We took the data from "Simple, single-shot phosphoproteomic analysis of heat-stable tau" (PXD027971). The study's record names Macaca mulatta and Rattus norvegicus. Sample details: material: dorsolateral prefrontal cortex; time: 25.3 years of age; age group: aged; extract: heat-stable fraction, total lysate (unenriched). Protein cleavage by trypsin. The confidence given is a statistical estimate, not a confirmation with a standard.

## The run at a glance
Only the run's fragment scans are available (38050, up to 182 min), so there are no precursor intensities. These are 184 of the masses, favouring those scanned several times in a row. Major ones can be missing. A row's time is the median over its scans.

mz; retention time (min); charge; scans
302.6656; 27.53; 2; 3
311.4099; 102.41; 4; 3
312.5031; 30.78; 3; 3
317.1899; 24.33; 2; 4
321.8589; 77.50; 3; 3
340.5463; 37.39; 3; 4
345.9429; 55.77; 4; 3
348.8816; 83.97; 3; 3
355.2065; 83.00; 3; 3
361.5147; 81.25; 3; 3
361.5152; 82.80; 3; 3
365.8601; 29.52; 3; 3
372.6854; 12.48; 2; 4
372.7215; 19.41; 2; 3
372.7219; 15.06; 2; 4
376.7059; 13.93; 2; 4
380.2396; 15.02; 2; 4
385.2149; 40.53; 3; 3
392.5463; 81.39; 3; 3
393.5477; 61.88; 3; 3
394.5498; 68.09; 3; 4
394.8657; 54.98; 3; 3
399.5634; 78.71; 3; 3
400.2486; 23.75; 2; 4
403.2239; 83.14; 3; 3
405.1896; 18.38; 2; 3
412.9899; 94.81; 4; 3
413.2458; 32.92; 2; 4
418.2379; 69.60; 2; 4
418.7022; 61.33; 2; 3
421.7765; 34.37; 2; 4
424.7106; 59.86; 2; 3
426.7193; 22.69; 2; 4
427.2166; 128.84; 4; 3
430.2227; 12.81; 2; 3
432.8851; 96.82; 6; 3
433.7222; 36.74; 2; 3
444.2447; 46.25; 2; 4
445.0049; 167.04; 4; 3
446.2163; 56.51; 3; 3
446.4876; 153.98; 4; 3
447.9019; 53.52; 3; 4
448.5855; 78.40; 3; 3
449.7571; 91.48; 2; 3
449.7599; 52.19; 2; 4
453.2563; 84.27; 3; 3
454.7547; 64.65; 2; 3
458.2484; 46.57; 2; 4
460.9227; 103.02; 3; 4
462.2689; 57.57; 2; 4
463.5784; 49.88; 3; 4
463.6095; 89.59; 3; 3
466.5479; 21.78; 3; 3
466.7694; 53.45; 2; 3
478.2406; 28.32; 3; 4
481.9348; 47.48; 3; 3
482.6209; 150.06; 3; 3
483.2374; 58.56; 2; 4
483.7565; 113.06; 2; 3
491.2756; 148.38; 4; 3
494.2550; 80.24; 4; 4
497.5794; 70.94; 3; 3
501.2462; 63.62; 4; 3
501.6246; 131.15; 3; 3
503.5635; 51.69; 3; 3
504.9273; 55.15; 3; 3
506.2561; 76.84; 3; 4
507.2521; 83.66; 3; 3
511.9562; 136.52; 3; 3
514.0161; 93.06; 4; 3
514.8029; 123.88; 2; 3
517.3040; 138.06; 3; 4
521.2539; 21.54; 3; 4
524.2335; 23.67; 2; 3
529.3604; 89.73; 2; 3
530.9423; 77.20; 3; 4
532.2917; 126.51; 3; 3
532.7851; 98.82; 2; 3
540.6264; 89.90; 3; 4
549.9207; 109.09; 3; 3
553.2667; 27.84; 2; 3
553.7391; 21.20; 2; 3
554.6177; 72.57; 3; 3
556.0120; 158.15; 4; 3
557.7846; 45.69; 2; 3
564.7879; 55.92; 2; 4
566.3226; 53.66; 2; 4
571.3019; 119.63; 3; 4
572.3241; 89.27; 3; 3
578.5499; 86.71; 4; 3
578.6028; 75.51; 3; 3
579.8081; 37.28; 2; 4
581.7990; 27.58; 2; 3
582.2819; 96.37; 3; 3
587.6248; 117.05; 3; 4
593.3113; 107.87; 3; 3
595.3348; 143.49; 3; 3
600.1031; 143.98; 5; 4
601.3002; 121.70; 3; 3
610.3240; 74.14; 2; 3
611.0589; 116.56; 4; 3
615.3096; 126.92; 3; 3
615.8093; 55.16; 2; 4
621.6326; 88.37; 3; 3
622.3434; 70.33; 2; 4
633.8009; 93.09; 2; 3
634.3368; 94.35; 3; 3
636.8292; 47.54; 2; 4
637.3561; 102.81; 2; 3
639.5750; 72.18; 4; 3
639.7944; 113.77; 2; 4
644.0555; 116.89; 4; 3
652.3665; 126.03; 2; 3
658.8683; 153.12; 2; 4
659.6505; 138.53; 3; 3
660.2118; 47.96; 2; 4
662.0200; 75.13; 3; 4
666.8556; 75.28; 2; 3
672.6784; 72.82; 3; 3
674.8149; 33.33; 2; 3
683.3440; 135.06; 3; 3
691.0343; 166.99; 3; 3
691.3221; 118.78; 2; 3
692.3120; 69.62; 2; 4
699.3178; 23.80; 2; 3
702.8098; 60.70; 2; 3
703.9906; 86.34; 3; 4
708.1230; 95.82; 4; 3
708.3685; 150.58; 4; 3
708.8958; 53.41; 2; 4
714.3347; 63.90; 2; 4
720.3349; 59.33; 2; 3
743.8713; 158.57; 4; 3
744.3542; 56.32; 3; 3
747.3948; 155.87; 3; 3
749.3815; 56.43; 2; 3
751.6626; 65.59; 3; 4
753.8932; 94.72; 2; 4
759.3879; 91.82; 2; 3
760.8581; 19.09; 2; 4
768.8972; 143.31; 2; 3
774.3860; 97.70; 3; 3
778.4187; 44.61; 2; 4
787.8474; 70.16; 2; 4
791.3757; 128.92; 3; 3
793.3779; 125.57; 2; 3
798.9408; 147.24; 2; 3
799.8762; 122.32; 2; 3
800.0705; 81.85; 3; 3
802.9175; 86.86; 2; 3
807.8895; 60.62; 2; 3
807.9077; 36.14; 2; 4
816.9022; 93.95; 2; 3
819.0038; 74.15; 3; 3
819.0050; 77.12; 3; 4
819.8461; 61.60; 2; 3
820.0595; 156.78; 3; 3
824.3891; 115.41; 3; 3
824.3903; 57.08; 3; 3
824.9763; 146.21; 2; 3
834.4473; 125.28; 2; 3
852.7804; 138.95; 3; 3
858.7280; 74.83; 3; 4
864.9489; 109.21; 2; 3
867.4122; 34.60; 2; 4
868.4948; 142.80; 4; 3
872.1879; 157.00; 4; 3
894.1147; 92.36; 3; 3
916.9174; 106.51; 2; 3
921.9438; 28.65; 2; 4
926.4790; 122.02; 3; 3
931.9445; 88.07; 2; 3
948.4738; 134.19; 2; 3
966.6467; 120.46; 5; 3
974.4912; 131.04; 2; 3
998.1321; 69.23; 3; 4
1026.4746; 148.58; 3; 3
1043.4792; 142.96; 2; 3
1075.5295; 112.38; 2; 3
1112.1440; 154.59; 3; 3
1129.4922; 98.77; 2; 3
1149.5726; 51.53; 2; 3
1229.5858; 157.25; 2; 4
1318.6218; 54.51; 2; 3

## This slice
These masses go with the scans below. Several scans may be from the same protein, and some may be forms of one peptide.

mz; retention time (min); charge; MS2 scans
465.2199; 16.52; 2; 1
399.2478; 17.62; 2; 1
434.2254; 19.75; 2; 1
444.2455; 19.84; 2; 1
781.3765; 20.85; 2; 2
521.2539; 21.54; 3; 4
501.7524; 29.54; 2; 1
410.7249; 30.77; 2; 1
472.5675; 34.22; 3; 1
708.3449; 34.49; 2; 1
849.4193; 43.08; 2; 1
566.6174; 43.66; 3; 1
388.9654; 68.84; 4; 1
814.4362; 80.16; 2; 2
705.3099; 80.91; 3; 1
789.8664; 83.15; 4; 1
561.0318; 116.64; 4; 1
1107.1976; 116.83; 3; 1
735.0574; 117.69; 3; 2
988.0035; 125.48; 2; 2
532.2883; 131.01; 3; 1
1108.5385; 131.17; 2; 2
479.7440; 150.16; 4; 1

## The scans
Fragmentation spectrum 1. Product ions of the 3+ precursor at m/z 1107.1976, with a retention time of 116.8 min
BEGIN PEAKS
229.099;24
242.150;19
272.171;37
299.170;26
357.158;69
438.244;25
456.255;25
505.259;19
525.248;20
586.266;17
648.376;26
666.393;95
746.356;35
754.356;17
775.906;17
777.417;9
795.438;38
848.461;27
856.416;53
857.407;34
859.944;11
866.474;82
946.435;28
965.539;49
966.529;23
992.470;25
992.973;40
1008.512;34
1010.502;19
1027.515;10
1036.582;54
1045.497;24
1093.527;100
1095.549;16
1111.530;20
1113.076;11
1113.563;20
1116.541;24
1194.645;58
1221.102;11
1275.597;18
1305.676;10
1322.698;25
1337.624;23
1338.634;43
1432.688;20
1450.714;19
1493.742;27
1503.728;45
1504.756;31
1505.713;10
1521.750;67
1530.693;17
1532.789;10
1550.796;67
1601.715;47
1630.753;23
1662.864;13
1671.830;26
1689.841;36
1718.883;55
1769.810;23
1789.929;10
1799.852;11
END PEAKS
Peptide: LAGAEEERPGT[+79.9663]PELAPAPMQSAAVAEPLPSPR 90%
Identified fragments:
PM internal: 229.099
b3: 242.150
y2: 272.171
PMQ internal: 357.158
y4-H2O: 438.244
y4: 456.255
PAPMQ internal: 525.248
PMQSAA internal: 586.266
y6-H2O: 648.376
y6: 666.393
y15^2: 775.906
y7-H2O: 777.417
y7: 795.438
y8-H2O: 848.461
b8: 856.416
y17^2: 859.944
y8: 866.474
y9: 965.539
b10-H2O: 992.470
b10: 1010.502
y10: 1036.582
b11-H3PO4: 1093.527
y12: 1194.645
y13-NH3: 1305.676
y13: 1322.698
b28^2: 1432.688
b15-H3PO4: 1503.728
b14: 1530.693
y15-H2O: 1532.789
y15: 1550.796
b15: 1601.715
b17-H3PO4: 1671.830
y17: 1718.883
b17: 1769.810
y18: 1789.929

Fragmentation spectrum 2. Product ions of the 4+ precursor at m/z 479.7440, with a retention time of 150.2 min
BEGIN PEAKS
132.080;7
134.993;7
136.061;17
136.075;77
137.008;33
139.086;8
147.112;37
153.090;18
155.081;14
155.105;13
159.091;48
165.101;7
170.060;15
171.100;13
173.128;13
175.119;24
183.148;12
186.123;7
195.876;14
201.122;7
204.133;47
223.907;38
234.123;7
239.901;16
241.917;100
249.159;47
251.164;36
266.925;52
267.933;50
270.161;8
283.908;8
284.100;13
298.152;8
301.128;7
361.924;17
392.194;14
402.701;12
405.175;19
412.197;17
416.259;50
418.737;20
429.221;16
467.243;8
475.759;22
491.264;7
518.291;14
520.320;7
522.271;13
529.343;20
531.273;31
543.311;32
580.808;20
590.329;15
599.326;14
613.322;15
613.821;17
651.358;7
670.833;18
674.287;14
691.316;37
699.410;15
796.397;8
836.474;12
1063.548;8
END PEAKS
Peptide: KWNFDFQNHRPLEGK 99%
Identified fragments:
y1: 147.112
imm(W): 159.091
y2-H2O: 186.123
y2: 204.133
b2-NH3: 298.152
b3-NH3: 412.197
y7^2: 418.737
b3: 429.221
y8-NH3^2: 467.243
y8^2: 475.759
y9-NH3^2: 531.273
y5: 543.311
y10^2: 613.322
y10^2 iso1: 613.821
y11^2: 670.833
b5-NH3: 674.287
b5: 691.316
y6: 699.410
y7: 836.474

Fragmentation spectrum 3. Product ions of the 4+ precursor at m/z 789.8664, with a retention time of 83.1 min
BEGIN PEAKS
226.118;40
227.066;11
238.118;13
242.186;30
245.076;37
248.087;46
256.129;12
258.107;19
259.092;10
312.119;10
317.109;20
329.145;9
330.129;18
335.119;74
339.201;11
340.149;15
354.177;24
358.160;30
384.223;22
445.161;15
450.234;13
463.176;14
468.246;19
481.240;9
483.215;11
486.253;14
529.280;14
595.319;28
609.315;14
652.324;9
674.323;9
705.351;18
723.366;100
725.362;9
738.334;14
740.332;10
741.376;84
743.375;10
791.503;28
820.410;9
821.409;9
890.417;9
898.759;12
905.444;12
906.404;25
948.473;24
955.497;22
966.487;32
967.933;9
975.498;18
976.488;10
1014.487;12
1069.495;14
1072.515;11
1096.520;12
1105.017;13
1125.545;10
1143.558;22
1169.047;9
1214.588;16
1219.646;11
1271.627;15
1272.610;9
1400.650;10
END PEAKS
Peptide: EDLKPSAPQQEGEAAKEKEEVAEEAQSGGD 90%
Identified fragments:
PQ internal: 226.118
b2-H2O: 227.066
PSA-H2O internal: 238.118
LK internal: 242.186
b2: 245.076
y3: 248.087
PSA internal: 256.129
QE internal: 258.107
EE internal: 259.092
AEE-H2O internal: 312.119
y4-H2O: 317.109
EAQ internal: 329.145
AEE internal: 330.129
y4: 335.119
b3-H2O: 340.149
PQQ internal: 354.177
b3: 358.160
KPSA internal: 384.223
y5: 463.176
b4-H2O: 468.246
PSAPQ internal: 481.240
b4: 486.253
b6-H2O: 652.324
b7-H2O: 723.366
b7: 741.376
b8-NH3: 821.409
b25^3: 898.759
b9-H2O: 948.473
b9: 966.487

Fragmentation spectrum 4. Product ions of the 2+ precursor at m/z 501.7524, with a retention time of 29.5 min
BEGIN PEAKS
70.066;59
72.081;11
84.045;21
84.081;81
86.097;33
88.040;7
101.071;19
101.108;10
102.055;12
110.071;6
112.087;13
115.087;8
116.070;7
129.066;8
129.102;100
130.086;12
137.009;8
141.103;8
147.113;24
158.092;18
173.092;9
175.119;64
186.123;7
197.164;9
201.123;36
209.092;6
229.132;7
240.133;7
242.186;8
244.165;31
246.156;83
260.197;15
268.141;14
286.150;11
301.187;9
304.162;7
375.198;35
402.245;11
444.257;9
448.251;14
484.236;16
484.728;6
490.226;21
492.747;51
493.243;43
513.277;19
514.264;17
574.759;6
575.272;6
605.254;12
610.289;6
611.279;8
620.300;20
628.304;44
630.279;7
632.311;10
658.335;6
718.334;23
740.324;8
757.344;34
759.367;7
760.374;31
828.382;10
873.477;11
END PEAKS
Peptide: QRLDDEAR 99%
Identified fragments:
imm(E-H2O): 84.045
imm(L/I): 86.097
imm(D): 88.040
a1: 101.071
imm(E): 102.055
imm(R-NH3): 112.087
y1-NH3: 158.092
y1: 175.119
y2-NH3: 229.132
y2: 246.156
b2-NH3: 268.141
y3: 375.198
y4: 490.226
p-H2O^2: 492.747
p-NH3^2: 493.243
b4: 513.277
y5: 605.254
b5-H2O: 610.289
b5-NH3: 611.279
b5: 628.304
y6: 718.334
b6-NH3: 740.324
b6: 757.344
b7: 828.382

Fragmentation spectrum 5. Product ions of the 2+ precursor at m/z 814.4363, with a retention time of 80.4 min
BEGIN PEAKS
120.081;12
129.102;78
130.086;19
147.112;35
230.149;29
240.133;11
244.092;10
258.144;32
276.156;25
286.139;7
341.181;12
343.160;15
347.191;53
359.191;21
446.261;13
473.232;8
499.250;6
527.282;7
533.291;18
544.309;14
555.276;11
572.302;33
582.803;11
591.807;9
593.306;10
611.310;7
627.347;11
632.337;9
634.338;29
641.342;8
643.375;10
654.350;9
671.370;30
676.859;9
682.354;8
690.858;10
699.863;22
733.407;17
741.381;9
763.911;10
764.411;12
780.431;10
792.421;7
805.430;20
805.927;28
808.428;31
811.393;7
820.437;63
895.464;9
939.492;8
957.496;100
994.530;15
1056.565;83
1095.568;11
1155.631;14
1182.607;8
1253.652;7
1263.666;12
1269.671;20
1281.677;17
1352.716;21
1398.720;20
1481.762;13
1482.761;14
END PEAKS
Peptide: TKENVVHSVTSVAEK 99%
Identified fragments:
y1-H2O: 129.102
y1-NH3: 130.086
y1: 147.112
b2: 230.149
EN internal: 244.092
y2-H2O: 258.144
y2: 276.156
b3-H2O: 341.181
ENV internal: 343.160
y3: 347.191
b3: 359.191
y4: 446.261
b4: 473.232
y5: 533.291
a5: 544.309
b5-NH3: 555.276
b5: 572.302
b11-H2O^2: 582.803
b11^2: 591.807
b12-H2O^2: 632.337
y6: 634.338
b12^2: 641.342
a6: 643.375
b6-NH3: 654.350
b6: 671.370
b13^2: 676.859
y13-H2O^2: 690.858
y13^2: 699.863
y7: 733.407
b14^2: 741.381
y14^2: 763.911
y14^2 iso1: 764.411
a7: 780.431
p-H2O^2: 805.430
p-NH3^2: 805.927
b7: 808.428
y8: 820.437
b8: 895.464
y9-H2O: 939.492
y9: 957.496
b9: 994.530
y10: 1056.565
b10: 1095.568
y11: 1155.631
b11: 1182.607
b12-H2O: 1263.666
y12: 1269.671
b12: 1281.677
b13: 1352.716
y13: 1398.720
b14: 1481.762
b14 iso1: 1482.761

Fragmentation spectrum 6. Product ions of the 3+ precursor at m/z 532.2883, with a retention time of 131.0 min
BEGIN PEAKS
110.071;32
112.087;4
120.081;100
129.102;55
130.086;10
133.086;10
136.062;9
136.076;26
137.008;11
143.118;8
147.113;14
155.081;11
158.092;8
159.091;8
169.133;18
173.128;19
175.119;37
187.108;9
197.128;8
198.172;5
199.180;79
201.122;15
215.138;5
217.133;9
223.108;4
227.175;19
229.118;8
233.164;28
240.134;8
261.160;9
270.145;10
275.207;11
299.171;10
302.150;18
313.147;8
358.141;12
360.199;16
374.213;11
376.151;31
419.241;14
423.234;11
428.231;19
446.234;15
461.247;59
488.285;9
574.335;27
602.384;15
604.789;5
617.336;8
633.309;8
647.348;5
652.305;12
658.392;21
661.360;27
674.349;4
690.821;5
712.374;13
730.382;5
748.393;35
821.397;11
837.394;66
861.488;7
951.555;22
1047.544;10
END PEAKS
Peptide: LFSSLGELSSISAQR 99%
Identified fragments:
imm(R-NH3): 112.087
imm(F): 120.081
y1-NH3: 158.092
y1: 175.119
a2: 233.164
b2: 261.160
y3: 374.213
y4: 461.247
y5: 574.335
y6: 661.360
y7-H2O: 730.382
y7: 748.393
y8: 861.488
y10: 1047.544

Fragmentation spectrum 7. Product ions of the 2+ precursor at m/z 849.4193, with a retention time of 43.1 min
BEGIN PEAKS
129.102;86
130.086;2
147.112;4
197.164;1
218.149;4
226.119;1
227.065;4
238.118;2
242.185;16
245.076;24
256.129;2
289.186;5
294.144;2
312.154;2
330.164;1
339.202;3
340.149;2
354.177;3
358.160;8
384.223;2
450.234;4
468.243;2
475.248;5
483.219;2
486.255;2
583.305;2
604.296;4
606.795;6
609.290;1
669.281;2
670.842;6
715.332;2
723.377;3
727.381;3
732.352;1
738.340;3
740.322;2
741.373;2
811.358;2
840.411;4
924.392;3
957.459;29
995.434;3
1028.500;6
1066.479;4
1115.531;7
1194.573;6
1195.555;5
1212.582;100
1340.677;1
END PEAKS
Relative to scan 3, this peptide measures about 1458.61 Da lighter. The peaks in common include that scan's b2, b3, b4 and b7.
Peptide: EDLKPSAPQQEGEAAK 99%
Identified fragments:
y1-H2O: 129.102
y1-NH3: 130.086
y1: 147.112
y2: 218.149
PQ internal: 226.119
b2-H2O: 227.065
PSA-H2O internal: 238.118
LK internal: 242.185
b2: 245.076
PSA internal: 256.129
y3: 289.186
a3: 330.164
b3-H2O: 340.149
PQQ internal: 354.177
b3: 358.160
KPSA internal: 384.223
b4-H2O: 468.243
y5: 475.248
PQQE internal: 483.219
b4: 486.255
b5: 583.305
y6: 604.296
y12^2: 606.795
PQQEGE internal: 669.281
y13^2: 670.842
y14^2: 727.381
y7: 732.352
b7: 741.373
p-H2O^2: 840.411
y9: 957.459
y10: 1028.500
y11: 1115.531
y12-H2O: 1194.573
y12-NH3: 1195.555
y12: 1212.582
y13: 1340.677

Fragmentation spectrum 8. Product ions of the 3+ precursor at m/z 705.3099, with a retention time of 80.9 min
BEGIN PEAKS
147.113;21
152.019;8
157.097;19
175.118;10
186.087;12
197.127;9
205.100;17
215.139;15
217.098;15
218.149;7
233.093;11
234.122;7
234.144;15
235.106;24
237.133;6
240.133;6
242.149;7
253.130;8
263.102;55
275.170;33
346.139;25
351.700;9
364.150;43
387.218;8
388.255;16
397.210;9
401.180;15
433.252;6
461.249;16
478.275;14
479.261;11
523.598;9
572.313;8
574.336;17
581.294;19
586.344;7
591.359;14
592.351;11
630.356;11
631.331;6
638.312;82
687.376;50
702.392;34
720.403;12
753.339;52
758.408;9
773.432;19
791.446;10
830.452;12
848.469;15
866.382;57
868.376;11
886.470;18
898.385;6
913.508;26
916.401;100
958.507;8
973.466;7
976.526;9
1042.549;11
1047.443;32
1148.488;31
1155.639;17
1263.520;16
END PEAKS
Peptide: unidentified

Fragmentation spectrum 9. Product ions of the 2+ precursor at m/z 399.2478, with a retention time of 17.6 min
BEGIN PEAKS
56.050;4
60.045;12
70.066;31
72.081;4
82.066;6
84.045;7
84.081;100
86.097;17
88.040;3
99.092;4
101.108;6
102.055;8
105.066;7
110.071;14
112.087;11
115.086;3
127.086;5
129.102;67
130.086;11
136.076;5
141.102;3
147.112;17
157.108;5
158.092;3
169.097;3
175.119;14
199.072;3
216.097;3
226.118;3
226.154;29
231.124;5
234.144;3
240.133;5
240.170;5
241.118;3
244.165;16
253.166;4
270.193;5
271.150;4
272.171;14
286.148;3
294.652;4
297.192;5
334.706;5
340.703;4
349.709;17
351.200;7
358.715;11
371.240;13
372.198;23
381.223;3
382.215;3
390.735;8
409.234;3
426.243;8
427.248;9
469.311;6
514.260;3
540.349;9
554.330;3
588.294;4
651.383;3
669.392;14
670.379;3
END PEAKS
Peptide: KEAPKPK 99%
Identified fragments:
imm(P): 70.066
imm(E-H2O): 84.045
imm(K-NH3): 84.081
a1: 101.108
imm(E): 102.055
y1-H2O: 129.102
y1-NH3: 130.086
y1: 147.112
y2-H2O: 226.154
b2-H2O: 240.133
b2-NH3: 241.118
y2: 244.165
APK internal: 297.192
p-NH3^2: 390.735
y4: 469.311
y5: 540.349
b5: 554.330
b6: 651.383
y6: 669.392

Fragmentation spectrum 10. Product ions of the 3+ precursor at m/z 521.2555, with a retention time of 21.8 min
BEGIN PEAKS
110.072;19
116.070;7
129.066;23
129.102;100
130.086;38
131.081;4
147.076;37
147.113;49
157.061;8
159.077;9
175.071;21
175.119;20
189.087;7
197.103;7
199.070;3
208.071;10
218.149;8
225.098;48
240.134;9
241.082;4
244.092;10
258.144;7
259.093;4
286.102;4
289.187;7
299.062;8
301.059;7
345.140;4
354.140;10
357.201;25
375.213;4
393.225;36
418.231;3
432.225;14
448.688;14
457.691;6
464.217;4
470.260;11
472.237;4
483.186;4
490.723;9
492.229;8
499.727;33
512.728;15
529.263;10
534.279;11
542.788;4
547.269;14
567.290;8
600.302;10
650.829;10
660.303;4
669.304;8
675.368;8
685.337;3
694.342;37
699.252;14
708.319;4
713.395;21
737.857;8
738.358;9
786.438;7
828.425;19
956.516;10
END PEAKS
Peptide: SSSTDQKDSRPPEK 99%
Identified fragments:
y1-H2O: 129.102
y1-NH3: 130.086
a2: 147.076
y1: 147.113
b2-H2O: 157.061
b2: 175.071
b3-H2O: 244.092
y2-H2O: 258.144
b4-H2O: 345.140
y6^2: 357.201
y4: 470.260
y9-NH3^2: 534.279
y9^2: 542.788
y10^2: 600.302
y11^2: 650.829
y12-H2O^2: 685.337
y12^2: 694.342
b13^2: 708.319
y6: 713.395
y13^2: 737.857
y13^2 iso1: 738.358
y7: 828.425
y8: 956.516
Likely also present: SHEETDSTKEEAAK, 3+, precursor 521.24. Ions: y2 218.149, b2 225.098, y3 289.187, b3 354.140, y4 418.231, b4 483.186, y5 547.269, y6 675.368

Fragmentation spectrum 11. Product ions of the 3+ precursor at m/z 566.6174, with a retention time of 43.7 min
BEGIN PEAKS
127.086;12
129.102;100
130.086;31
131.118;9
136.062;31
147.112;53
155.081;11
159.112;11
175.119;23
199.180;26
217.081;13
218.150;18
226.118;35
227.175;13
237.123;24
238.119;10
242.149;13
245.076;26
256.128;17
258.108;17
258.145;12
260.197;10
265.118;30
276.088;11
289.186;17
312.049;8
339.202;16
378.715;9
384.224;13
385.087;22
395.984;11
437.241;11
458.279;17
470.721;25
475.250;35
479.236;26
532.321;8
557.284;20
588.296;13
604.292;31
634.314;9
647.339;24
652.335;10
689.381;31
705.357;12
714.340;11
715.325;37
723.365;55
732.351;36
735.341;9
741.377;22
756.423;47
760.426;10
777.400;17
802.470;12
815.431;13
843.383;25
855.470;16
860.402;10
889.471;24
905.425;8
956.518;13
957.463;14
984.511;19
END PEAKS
The same neutral mass as scan 7, at another charge. Shared peaks include scan 7's b7, y1, y2, y3, y5, y6, y7 and y9.
Peptide: EDLKPSAPQQEGEAAK 99%
Identified fragments:
y1-H2O: 129.102
y1-NH3: 130.086
y1: 147.112
a2: 217.081
y2: 218.150
PSA-H2O internal: 238.119
b2: 245.076
PSA internal: 256.128
GEA internal: 258.108
y3: 289.186
KPSA internal: 384.224
y9-NH3^2: 470.721
y5: 475.250
y9^2: 479.236
y6: 604.292
b6-H2O: 652.335
y7-H2O: 714.340
y7-NH3: 715.325
b7-H2O: 723.365
y7: 732.351
b7: 741.377
y8-NH3: 843.383
y8: 860.402
y9: 957.463

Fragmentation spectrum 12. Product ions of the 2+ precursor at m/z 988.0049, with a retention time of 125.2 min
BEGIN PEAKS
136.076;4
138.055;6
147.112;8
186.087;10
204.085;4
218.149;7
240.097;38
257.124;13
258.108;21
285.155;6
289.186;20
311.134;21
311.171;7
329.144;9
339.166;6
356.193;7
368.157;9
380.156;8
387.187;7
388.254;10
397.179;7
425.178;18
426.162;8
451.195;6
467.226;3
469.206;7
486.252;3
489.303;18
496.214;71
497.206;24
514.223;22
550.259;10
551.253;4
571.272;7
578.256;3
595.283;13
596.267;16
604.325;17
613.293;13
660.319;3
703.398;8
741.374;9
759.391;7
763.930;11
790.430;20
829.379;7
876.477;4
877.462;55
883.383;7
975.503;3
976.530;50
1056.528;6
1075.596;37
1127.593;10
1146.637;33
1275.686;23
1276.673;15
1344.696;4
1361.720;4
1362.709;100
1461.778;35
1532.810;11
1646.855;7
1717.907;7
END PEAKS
Peptide: EQANAVSEAVVSSVN[+0.9840]TVAAK 99%
Identified fragments:
y1: 147.112
AN internal: 186.087
y2: 218.149
b2-H2O: 240.097
ANA internal: 257.124
b2: 258.108
NAV internal: 285.155
y3: 289.186
b3-H2O: 311.134
b3: 329.144
ANAV internal: 356.193
AVSE internal: 387.187
y4: 388.254
b4-H2O: 425.178
b4-NH3: 426.162
y5: 489.303
b5-H2O: 496.214
b5: 514.223
b6-H2O: 595.283
b6-NH3: 596.267
y6: 604.325
b6: 613.293
y7: 703.398
y8: 790.430
y9: 877.462
b9-NH3: 883.383
y10: 976.530
y11: 1075.596
y12: 1146.637
y13: 1275.686
y14-H2O: 1344.696
y14: 1362.709
y15: 1461.778
y16: 1532.810
y17: 1646.855
y18: 1717.907

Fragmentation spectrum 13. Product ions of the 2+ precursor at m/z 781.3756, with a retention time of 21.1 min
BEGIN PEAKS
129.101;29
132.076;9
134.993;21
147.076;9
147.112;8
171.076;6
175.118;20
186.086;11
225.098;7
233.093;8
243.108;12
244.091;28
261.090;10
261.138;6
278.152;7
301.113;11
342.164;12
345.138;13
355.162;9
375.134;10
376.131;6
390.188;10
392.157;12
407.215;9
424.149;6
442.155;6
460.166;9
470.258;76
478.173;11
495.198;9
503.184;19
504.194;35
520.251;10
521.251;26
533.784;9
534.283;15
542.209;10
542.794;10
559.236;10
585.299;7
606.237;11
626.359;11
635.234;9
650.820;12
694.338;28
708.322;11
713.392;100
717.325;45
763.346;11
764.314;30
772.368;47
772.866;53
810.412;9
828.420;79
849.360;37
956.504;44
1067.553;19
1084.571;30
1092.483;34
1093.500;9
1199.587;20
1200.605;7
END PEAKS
Same neutral mass as scan 10, at another charge. Shared peaks include scan 10's y1, y4, y6, y7, y8, y9^2, y11^2 and y12^2.
Peptide: SSSTDQKDSRPPEK 99%
Identified fragments:
y1-H2O: 129.101
a2: 147.076
y1: 147.112
b3-H2O: 244.091
b4-H2O: 345.138
b5-H2O: 460.166
y4: 470.258
b5: 478.173
y9-H2O^2: 533.784
y9-NH3^2: 534.283
y9^2: 542.794
b6: 606.237
y5: 626.359
y11^2: 650.820
y12^2: 694.338
b13^2: 708.322
y6: 713.392
p-H2O^2: 772.368
p-NH3^2: 772.866
y7-H2O: 810.412
y7: 828.420
b8: 849.360
y8: 956.504
y9-NH3: 1067.553
y9: 1084.571
b10: 1092.483
y10: 1199.587

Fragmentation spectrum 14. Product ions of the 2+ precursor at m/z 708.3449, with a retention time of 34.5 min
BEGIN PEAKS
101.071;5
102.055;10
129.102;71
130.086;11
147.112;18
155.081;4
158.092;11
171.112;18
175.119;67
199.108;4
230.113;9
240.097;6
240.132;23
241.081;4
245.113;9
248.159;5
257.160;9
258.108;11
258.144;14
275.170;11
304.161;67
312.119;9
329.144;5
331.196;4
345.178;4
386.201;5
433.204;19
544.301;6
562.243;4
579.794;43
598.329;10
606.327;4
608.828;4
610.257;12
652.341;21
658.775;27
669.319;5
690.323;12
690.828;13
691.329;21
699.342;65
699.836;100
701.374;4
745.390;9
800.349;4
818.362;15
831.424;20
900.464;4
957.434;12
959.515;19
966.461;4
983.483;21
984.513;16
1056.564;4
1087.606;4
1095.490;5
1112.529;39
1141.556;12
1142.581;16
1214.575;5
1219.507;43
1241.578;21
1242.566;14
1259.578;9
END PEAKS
Peptide: QEALRQQEEER 99%
Identified fragments:
a1: 101.071
imm(E): 102.055
y1-NH3: 158.092
y1: 175.119
a2: 230.113
b2-H2O: 240.097
b2-NH3: 241.081
b2: 258.108
y2: 304.161
b3-NH3: 312.119
b3: 329.144
y3: 433.204
y4: 562.243
y9^2: 579.794
b5: 598.329
p-H2O^2: 699.342
p-NH3^2: 699.836
y6-H2O: 800.349
y6: 818.362
y7-NH3: 957.434
b8-NH3: 966.461
b8: 983.483
b9: 1112.529
y9-NH3: 1141.556
b10: 1241.578

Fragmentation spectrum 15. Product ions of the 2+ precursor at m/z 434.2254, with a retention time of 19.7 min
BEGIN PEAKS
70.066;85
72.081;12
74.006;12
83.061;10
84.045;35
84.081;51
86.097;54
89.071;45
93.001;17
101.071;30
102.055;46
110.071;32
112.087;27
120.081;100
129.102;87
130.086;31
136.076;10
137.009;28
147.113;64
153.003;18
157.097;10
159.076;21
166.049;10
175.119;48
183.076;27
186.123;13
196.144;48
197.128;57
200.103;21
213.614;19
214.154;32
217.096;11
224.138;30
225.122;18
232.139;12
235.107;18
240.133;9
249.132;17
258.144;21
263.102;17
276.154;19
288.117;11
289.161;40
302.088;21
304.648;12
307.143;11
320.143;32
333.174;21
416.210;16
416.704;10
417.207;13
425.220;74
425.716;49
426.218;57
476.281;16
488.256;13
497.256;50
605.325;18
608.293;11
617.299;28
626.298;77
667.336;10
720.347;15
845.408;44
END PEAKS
Peptide: QLEAHNR 99%
Identified fragments:
imm(E-H2O): 84.045
imm(L/I): 86.097
a1: 101.071
imm(E): 102.055
imm(H): 110.071
imm(R-NH3): 112.087
y1: 175.119
a2: 214.154
b2-H2O: 224.138
b2-NH3: 225.122
y4^2: 249.132
y2: 289.161
y5-H2O^2: 304.648
p-H2O^2: 425.220
y3: 426.218
y4: 497.256
y5-H2O: 608.293
y5: 626.298

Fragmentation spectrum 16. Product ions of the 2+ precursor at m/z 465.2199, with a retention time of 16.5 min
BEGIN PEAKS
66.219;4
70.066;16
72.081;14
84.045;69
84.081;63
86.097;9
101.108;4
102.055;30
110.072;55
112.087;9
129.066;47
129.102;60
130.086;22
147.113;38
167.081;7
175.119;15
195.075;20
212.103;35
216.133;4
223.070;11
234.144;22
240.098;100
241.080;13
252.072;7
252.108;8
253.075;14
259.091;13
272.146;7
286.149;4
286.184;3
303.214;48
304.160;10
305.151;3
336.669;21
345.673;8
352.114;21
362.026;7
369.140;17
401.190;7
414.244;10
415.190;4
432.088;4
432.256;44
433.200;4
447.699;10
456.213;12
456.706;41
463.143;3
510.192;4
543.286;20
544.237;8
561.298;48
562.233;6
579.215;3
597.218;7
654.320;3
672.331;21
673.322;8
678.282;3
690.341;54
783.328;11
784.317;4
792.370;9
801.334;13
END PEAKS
Peptide: [-17.0265]-QQEEERK 95%
Identified fragments:
a1: 84.045
imm(K-NH3): 84.081
imm(K): 101.108
imm(E): 102.055
imm(R-NH3): 112.087
y1-H2O: 129.102
y1-NH3: 130.086
y1: 147.113
a2: 212.103
b2-NH3: 223.070
b2: 240.098
EE-H2O internal: 241.080
EE internal: 259.091
y4-H2O^2: 272.146
ER internal: 286.149
y2-NH3: 286.184
y2: 303.214
y5-H2O^2: 336.669
y5^2: 345.673
b3-NH3: 352.114
b3: 369.140
y6-NH3^2: 401.190
y3-H2O: 414.244
EER internal: 415.190
y3: 432.256
p-H2O^2: 456.213
p-NH3^2: 456.706
y4-H2O: 543.286
EEER internal: 544.237
y4: 561.298
y5-H2O: 672.331
y5: 690.341
b6: 783.328

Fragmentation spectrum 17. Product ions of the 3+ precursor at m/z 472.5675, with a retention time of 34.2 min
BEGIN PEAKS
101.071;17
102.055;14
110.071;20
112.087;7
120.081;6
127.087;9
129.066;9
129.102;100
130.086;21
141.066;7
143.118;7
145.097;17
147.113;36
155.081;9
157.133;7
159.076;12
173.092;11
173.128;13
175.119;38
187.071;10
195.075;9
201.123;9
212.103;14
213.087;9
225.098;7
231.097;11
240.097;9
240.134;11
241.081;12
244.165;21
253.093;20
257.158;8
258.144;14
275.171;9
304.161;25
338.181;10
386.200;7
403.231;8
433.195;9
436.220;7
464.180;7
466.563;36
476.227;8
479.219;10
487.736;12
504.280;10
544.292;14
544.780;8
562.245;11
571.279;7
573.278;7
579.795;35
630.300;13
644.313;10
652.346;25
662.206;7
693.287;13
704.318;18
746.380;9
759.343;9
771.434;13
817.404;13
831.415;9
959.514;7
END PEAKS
Same neutral mass as scan 14, at another charge and at about the same time. The peaks in common include scan 14's y1, y2, y4 and y9^2.
Peptide: QEALRQQEEER 99%
Identified fragments:
a1: 101.071
imm(E): 102.055
imm(R-NH3): 112.087
y1: 175.119
b2-H2O: 240.097
b2-NH3: 241.081
y2: 304.161
p-H2O^3: 466.563
y7-NH3^2: 479.219
y7^2: 487.736
y4: 562.245
y9-NH3^2: 571.279
y9^2: 579.795
y10^2: 644.313

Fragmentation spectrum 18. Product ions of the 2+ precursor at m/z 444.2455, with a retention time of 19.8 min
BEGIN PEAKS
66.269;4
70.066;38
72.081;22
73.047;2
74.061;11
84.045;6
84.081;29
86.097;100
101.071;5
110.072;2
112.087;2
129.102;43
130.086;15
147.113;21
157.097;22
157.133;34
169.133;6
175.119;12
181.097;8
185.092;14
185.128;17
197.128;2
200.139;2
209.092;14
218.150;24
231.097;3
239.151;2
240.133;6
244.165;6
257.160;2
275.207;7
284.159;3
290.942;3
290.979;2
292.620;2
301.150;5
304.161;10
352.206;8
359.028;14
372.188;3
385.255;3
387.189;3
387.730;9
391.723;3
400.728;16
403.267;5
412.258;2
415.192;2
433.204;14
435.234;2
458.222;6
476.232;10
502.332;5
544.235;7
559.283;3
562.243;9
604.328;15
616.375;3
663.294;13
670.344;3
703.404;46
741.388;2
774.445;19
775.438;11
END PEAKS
Peptide: SPVKEEAK 99%
Identified fragments:
imm(P): 70.066
imm(V): 72.081
imm(E-H2O): 84.045
imm(K-NH3): 84.081
y1-H2O: 129.102
y1-NH3: 130.086
y1: 147.113
a2: 157.097
b2: 185.092
y2-H2O: 200.139
y2: 218.150
b3: 284.159
y6^2: 352.206
KEE internal: 387.189
y7-H2O^2: 391.723
y7^2: 400.728
b4: 412.258
p-H2O^2: 435.234
y4-H2O: 458.222
y4: 476.232
y5: 604.328
b6: 670.344
y6: 703.404
b7: 741.388
Likely also present: IASNVQKK, 2+, precursor 444.27. Ions: b2 185.128, y2 275.207, y3 403.267, y4 502.332, y5 616.375, y7 774.445

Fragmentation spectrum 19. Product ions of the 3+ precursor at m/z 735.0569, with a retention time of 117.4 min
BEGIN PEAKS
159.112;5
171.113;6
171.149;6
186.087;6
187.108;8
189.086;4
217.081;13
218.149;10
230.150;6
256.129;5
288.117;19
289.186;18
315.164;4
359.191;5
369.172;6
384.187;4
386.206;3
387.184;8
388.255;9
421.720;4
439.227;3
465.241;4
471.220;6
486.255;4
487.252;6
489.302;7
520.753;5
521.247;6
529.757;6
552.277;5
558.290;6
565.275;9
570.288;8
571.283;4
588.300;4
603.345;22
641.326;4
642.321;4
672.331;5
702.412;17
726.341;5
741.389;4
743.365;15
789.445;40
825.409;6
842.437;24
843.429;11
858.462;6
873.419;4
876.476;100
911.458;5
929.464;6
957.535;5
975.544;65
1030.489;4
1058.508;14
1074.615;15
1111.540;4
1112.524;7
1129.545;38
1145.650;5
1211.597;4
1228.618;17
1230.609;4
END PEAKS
Compared with scan 12, this peptide measures about 228.15 Da heavier. The peaks in common include scan 12's y2, y3, y4 and y5.
Peptide: TKEQANAVSEAVVSSVNTVAAK 99%
Identified fragments:
VS-CO internal: 159.112
AV internal: 171.113
AN internal: 186.087
VS internal: 187.108
SE-CO internal: 189.086
SE internal: 217.081
y2: 218.149
b2: 230.150
SEA internal: 288.117
y3: 289.186
VNT internal: 315.164
b3: 359.191
KEQ internal: 386.206
AVSE internal: 387.184
y4: 388.255
b8^2: 421.720
b9^2: 465.241
b4: 487.252
y5: 489.302
b10-H2O^2: 520.753
b10-NH3^2: 521.247
b10^2: 529.757
b5: 558.290
b11^2: 565.275
y6: 603.345
b6: 672.331
y7: 702.412
b7-NH3: 726.341
b7: 743.365
y8: 789.445
b8-NH3: 825.409
b8: 842.437
y9-H2O: 858.462
y9: 876.476
b9-H2O: 911.458
b9: 929.464
y10-H2O: 957.535
y10: 975.544
b10: 1058.508
y11: 1074.615
b11-H2O: 1111.540
b11-NH3: 1112.524
b11: 1129.545
y12: 1145.650
b12-NH3: 1211.597
b12: 1228.618

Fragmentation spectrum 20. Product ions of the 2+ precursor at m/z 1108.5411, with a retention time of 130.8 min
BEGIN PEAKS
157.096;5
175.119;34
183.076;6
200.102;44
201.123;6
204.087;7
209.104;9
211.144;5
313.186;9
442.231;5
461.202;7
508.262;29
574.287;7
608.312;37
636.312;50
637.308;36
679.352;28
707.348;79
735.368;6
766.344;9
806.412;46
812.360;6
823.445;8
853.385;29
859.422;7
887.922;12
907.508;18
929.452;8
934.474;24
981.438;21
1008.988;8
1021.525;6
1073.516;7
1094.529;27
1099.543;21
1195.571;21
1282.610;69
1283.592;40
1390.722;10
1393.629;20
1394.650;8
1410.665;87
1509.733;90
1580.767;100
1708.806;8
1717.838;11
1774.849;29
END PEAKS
Peptide: AQLEGHAVQSTLQSEEWFR 99%
Identified fragments:
y1: 175.119
b2-NH3: 183.076
b2: 200.102
HA internal: 209.104
b3: 313.186
b4: 442.231
y3: 508.262
a6: 608.312
b6: 636.312
y4: 637.308
a7: 679.352
b7: 707.348
y5: 766.344
b8: 806.412
y6: 853.385
y14^2: 859.422
y15^2: 887.922
b9: 934.474
y7: 981.438
y17^2: 1008.988
b10: 1021.525
y8: 1094.529
p-H2O^2: 1099.543
y9: 1195.571
y10: 1282.610
y11-NH3: 1393.629
y11: 1410.665
y12: 1509.733
y13: 1580.767
b16: 1708.806
y14: 1717.838
y15: 1774.849

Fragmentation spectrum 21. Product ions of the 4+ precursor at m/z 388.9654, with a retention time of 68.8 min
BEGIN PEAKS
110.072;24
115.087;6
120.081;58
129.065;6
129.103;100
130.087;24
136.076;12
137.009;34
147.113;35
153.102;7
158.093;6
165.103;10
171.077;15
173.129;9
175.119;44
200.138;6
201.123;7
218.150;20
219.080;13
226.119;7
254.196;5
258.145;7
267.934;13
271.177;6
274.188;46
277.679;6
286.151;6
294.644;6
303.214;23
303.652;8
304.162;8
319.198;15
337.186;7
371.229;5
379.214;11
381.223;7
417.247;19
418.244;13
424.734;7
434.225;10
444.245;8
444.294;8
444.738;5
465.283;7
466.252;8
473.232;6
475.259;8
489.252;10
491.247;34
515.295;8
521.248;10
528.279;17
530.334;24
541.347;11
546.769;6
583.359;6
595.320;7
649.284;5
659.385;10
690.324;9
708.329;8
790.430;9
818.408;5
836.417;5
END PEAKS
Peptide: IKSEHPGLSIGDTAK 99%
Identified fragments:
imm(H): 110.072
y1-H2O: 129.103
y1-NH3: 130.087
y1: 147.113
y2-H2O: 200.138
y2-NH3: 201.123
y2: 218.150
GLS internal: 258.145
y3: 319.198
GLSI internal: 371.229
y4: 434.225
b9-H2O^2: 466.252
y5-H2O: 473.232
b9^2: 475.259
y5: 491.247
b5: 595.320

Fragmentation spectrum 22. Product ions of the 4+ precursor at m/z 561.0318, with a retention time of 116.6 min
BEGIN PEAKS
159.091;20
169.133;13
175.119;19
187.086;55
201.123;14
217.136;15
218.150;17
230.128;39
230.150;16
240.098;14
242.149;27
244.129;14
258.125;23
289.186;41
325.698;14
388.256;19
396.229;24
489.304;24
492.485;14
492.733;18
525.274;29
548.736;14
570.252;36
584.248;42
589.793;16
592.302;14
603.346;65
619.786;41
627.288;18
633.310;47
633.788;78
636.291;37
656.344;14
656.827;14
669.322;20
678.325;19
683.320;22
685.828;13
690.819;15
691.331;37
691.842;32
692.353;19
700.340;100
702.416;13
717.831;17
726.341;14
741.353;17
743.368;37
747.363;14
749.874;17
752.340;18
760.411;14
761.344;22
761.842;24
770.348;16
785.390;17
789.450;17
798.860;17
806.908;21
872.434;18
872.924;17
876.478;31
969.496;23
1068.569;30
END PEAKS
Relative to scan 19, the neutral mass is about 37.95 Da heavier. The peaks in common include that scan's y2, y3, y4, y5, y6, y7, y8 and y9. Moved by the same mass, divided by the ion's charge: scan 19's b10^2 to 548.736, b11^2 to 584.248.
Peptide: TKEQANAVSEAVVSSVNTVAAK and a calcium ion in place of two protons (+37.947 Da), position not fixed by the fragments 90%
Identified fragments:
y2-NH3: 201.123
y2: 218.150
b2: 230.150
VAA internal: 242.149
b4^2: 244.129
y3: 289.186
y4: 388.256
y5: 489.304
b10^2: 548.736
b11^2: 584.248
y6: 603.346
b12^2: 633.788
y13^2: 656.827
b13^2: 683.320
y14-H2O^2: 691.331
y14^2: 700.340
y7: 702.416
b14-H2O^2: 717.831
b7-NH3: 726.341
y15-NH3^2: 741.353
b7: 743.368
y15^2: 749.874
b15-H2O^2: 761.344
b15-NH3^2: 761.842
b15^2: 770.348
y16^2: 785.390
y8: 789.450
y9: 876.478

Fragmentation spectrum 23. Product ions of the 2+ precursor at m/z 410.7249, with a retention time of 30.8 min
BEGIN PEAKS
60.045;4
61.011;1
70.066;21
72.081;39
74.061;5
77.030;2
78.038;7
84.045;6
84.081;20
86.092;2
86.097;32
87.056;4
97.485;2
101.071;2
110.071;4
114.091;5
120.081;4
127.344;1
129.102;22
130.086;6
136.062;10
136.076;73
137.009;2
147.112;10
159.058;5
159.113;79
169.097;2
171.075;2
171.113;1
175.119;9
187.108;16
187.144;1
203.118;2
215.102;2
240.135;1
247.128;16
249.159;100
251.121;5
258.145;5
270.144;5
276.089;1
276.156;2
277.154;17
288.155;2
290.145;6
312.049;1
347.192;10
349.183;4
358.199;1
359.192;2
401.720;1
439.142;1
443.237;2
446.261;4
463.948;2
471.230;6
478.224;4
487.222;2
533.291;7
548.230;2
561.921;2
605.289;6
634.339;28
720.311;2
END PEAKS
Compared with scan 5, this peptide measures about 807.42 Da lighter. Shared peaks include scan 5's y1, y2, y3, y4, y5 and y6. Moved by the same mass: that scan's b9 to 187.108 (b2 here).
Peptide: SVTSVAEK 99%
Identified fragments:
a1: 60.045
imm(V): 72.081
imm(T): 74.061
imm(E-H2O): 84.045
imm(K-NH3): 84.081
y1-H2O: 129.102
y1-NH3: 130.086
y1: 147.112
a2: 159.113
b2-H2O: 169.097
b2: 187.108
y2-H2O: 258.145
b3-H2O: 270.144
y2: 276.156
b3: 288.155
y3: 347.192
y7-H2O^2: 358.199
TSVA internal: 359.192
p-H2O^2: 401.720
y4: 446.261
y5: 533.291
y6: 634.339

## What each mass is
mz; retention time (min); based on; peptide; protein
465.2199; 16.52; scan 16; [-17.0265]-QQEEERK; Cplx2 (or a close relative)
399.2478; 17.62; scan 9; KEAPKPK; NEFH
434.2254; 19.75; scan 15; QLEAHNR; NEFH
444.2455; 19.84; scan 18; SPVKEEAK; NEFH
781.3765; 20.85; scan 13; SSSTDQKDSRPPEK; NEFH
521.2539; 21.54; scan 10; SSSTDQKDSRPPEK; NEFH
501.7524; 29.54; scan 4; QRLDDEAR; NEFH
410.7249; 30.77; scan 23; SVTSVAEK; Gamma-synuclein (A0A8J8XDQ0)
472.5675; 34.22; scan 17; QEALRQQEEER; Cplx2
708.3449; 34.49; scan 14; QEALRQQEEER; Cplx2
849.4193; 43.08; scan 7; EDLKPSAPQQEGEAAK; Gamma-synuclein (A0A8J8XDQ0)
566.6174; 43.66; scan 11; EDLKPSAPQQEGEAAK; Gamma-synuclein (A0A8J8XDQ0)
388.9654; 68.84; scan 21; IKSEHPGLSIGDTAK; HMGB2
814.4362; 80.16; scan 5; TKENVVHSVTSVAEK; Gamma-synuclein (A0A8J8XDQ0)
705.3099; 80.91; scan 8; unlabelled; -
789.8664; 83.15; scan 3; EDLKPSAPQQEGEAAKEKEEVAEEAQSGGD; Gamma-synuclein (A0A8J8XDQ0)
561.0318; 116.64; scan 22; TKEQANAVSEAVVSSVNTVAAK and a calcium ion in place of two protons (+37.947 Da), position not fixed by the fragments; Gamma-synuclein (A0A8J8XDQ0)
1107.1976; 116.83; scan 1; LAGAEEERPGT[+79.9663]PELAPAPMQSAAVAEPLPSPR; SHANK3
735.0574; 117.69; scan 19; TKEQANAVSEAVVSSVNTVAAK; Gamma-synuclein (A0A8J8XDQ0)
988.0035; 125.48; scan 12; EQANAVSEAVVSSVN[+0.9840]TVAAK; Gamma-synuclein (A0A8J8XDQ0)
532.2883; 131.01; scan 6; LFSSLGELSSISAQR; SHANK3
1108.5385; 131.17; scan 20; AQLEGHAVQSTLQSEEWFR; NEFH
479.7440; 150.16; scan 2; KWNFDFQNHRPLEGK; CDKN1B

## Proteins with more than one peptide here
- Scans 1 and 6: 2 peptides of SH3 and multiple ankyrin repeat domains protein 3 (SHANK3, F7G443). These scans cover residues 1223-1254 and 1535-1549 of its 1730 residues.
- Scans 3, 5, 7, 11, 12, 19, 22 and 23: 6 peptides of Gamma-synuclein (EGK_19662, A0A8J8XDQ0). These scans cover residues 44-80 and 98-127 of its 127 residues.
- Scans 4, 9, 10, 13, 15, 18 and 20: 6 peptides of Neurofilament heavy polypeptide (NEFH, A0A5F7ZGF5). These scans cover residues 117-123, 183-190, 276-294, 518-525, 862-868 and 994-1007 of its 1017 residues.
- Scans 14, 16 and 17: 2 peptides of Complexin-2 (Cplx2, P84087, Rattus norvegicus). These scans cover residues 38-49 of its 134 residues. 1 of the peptides could also come from a close relative.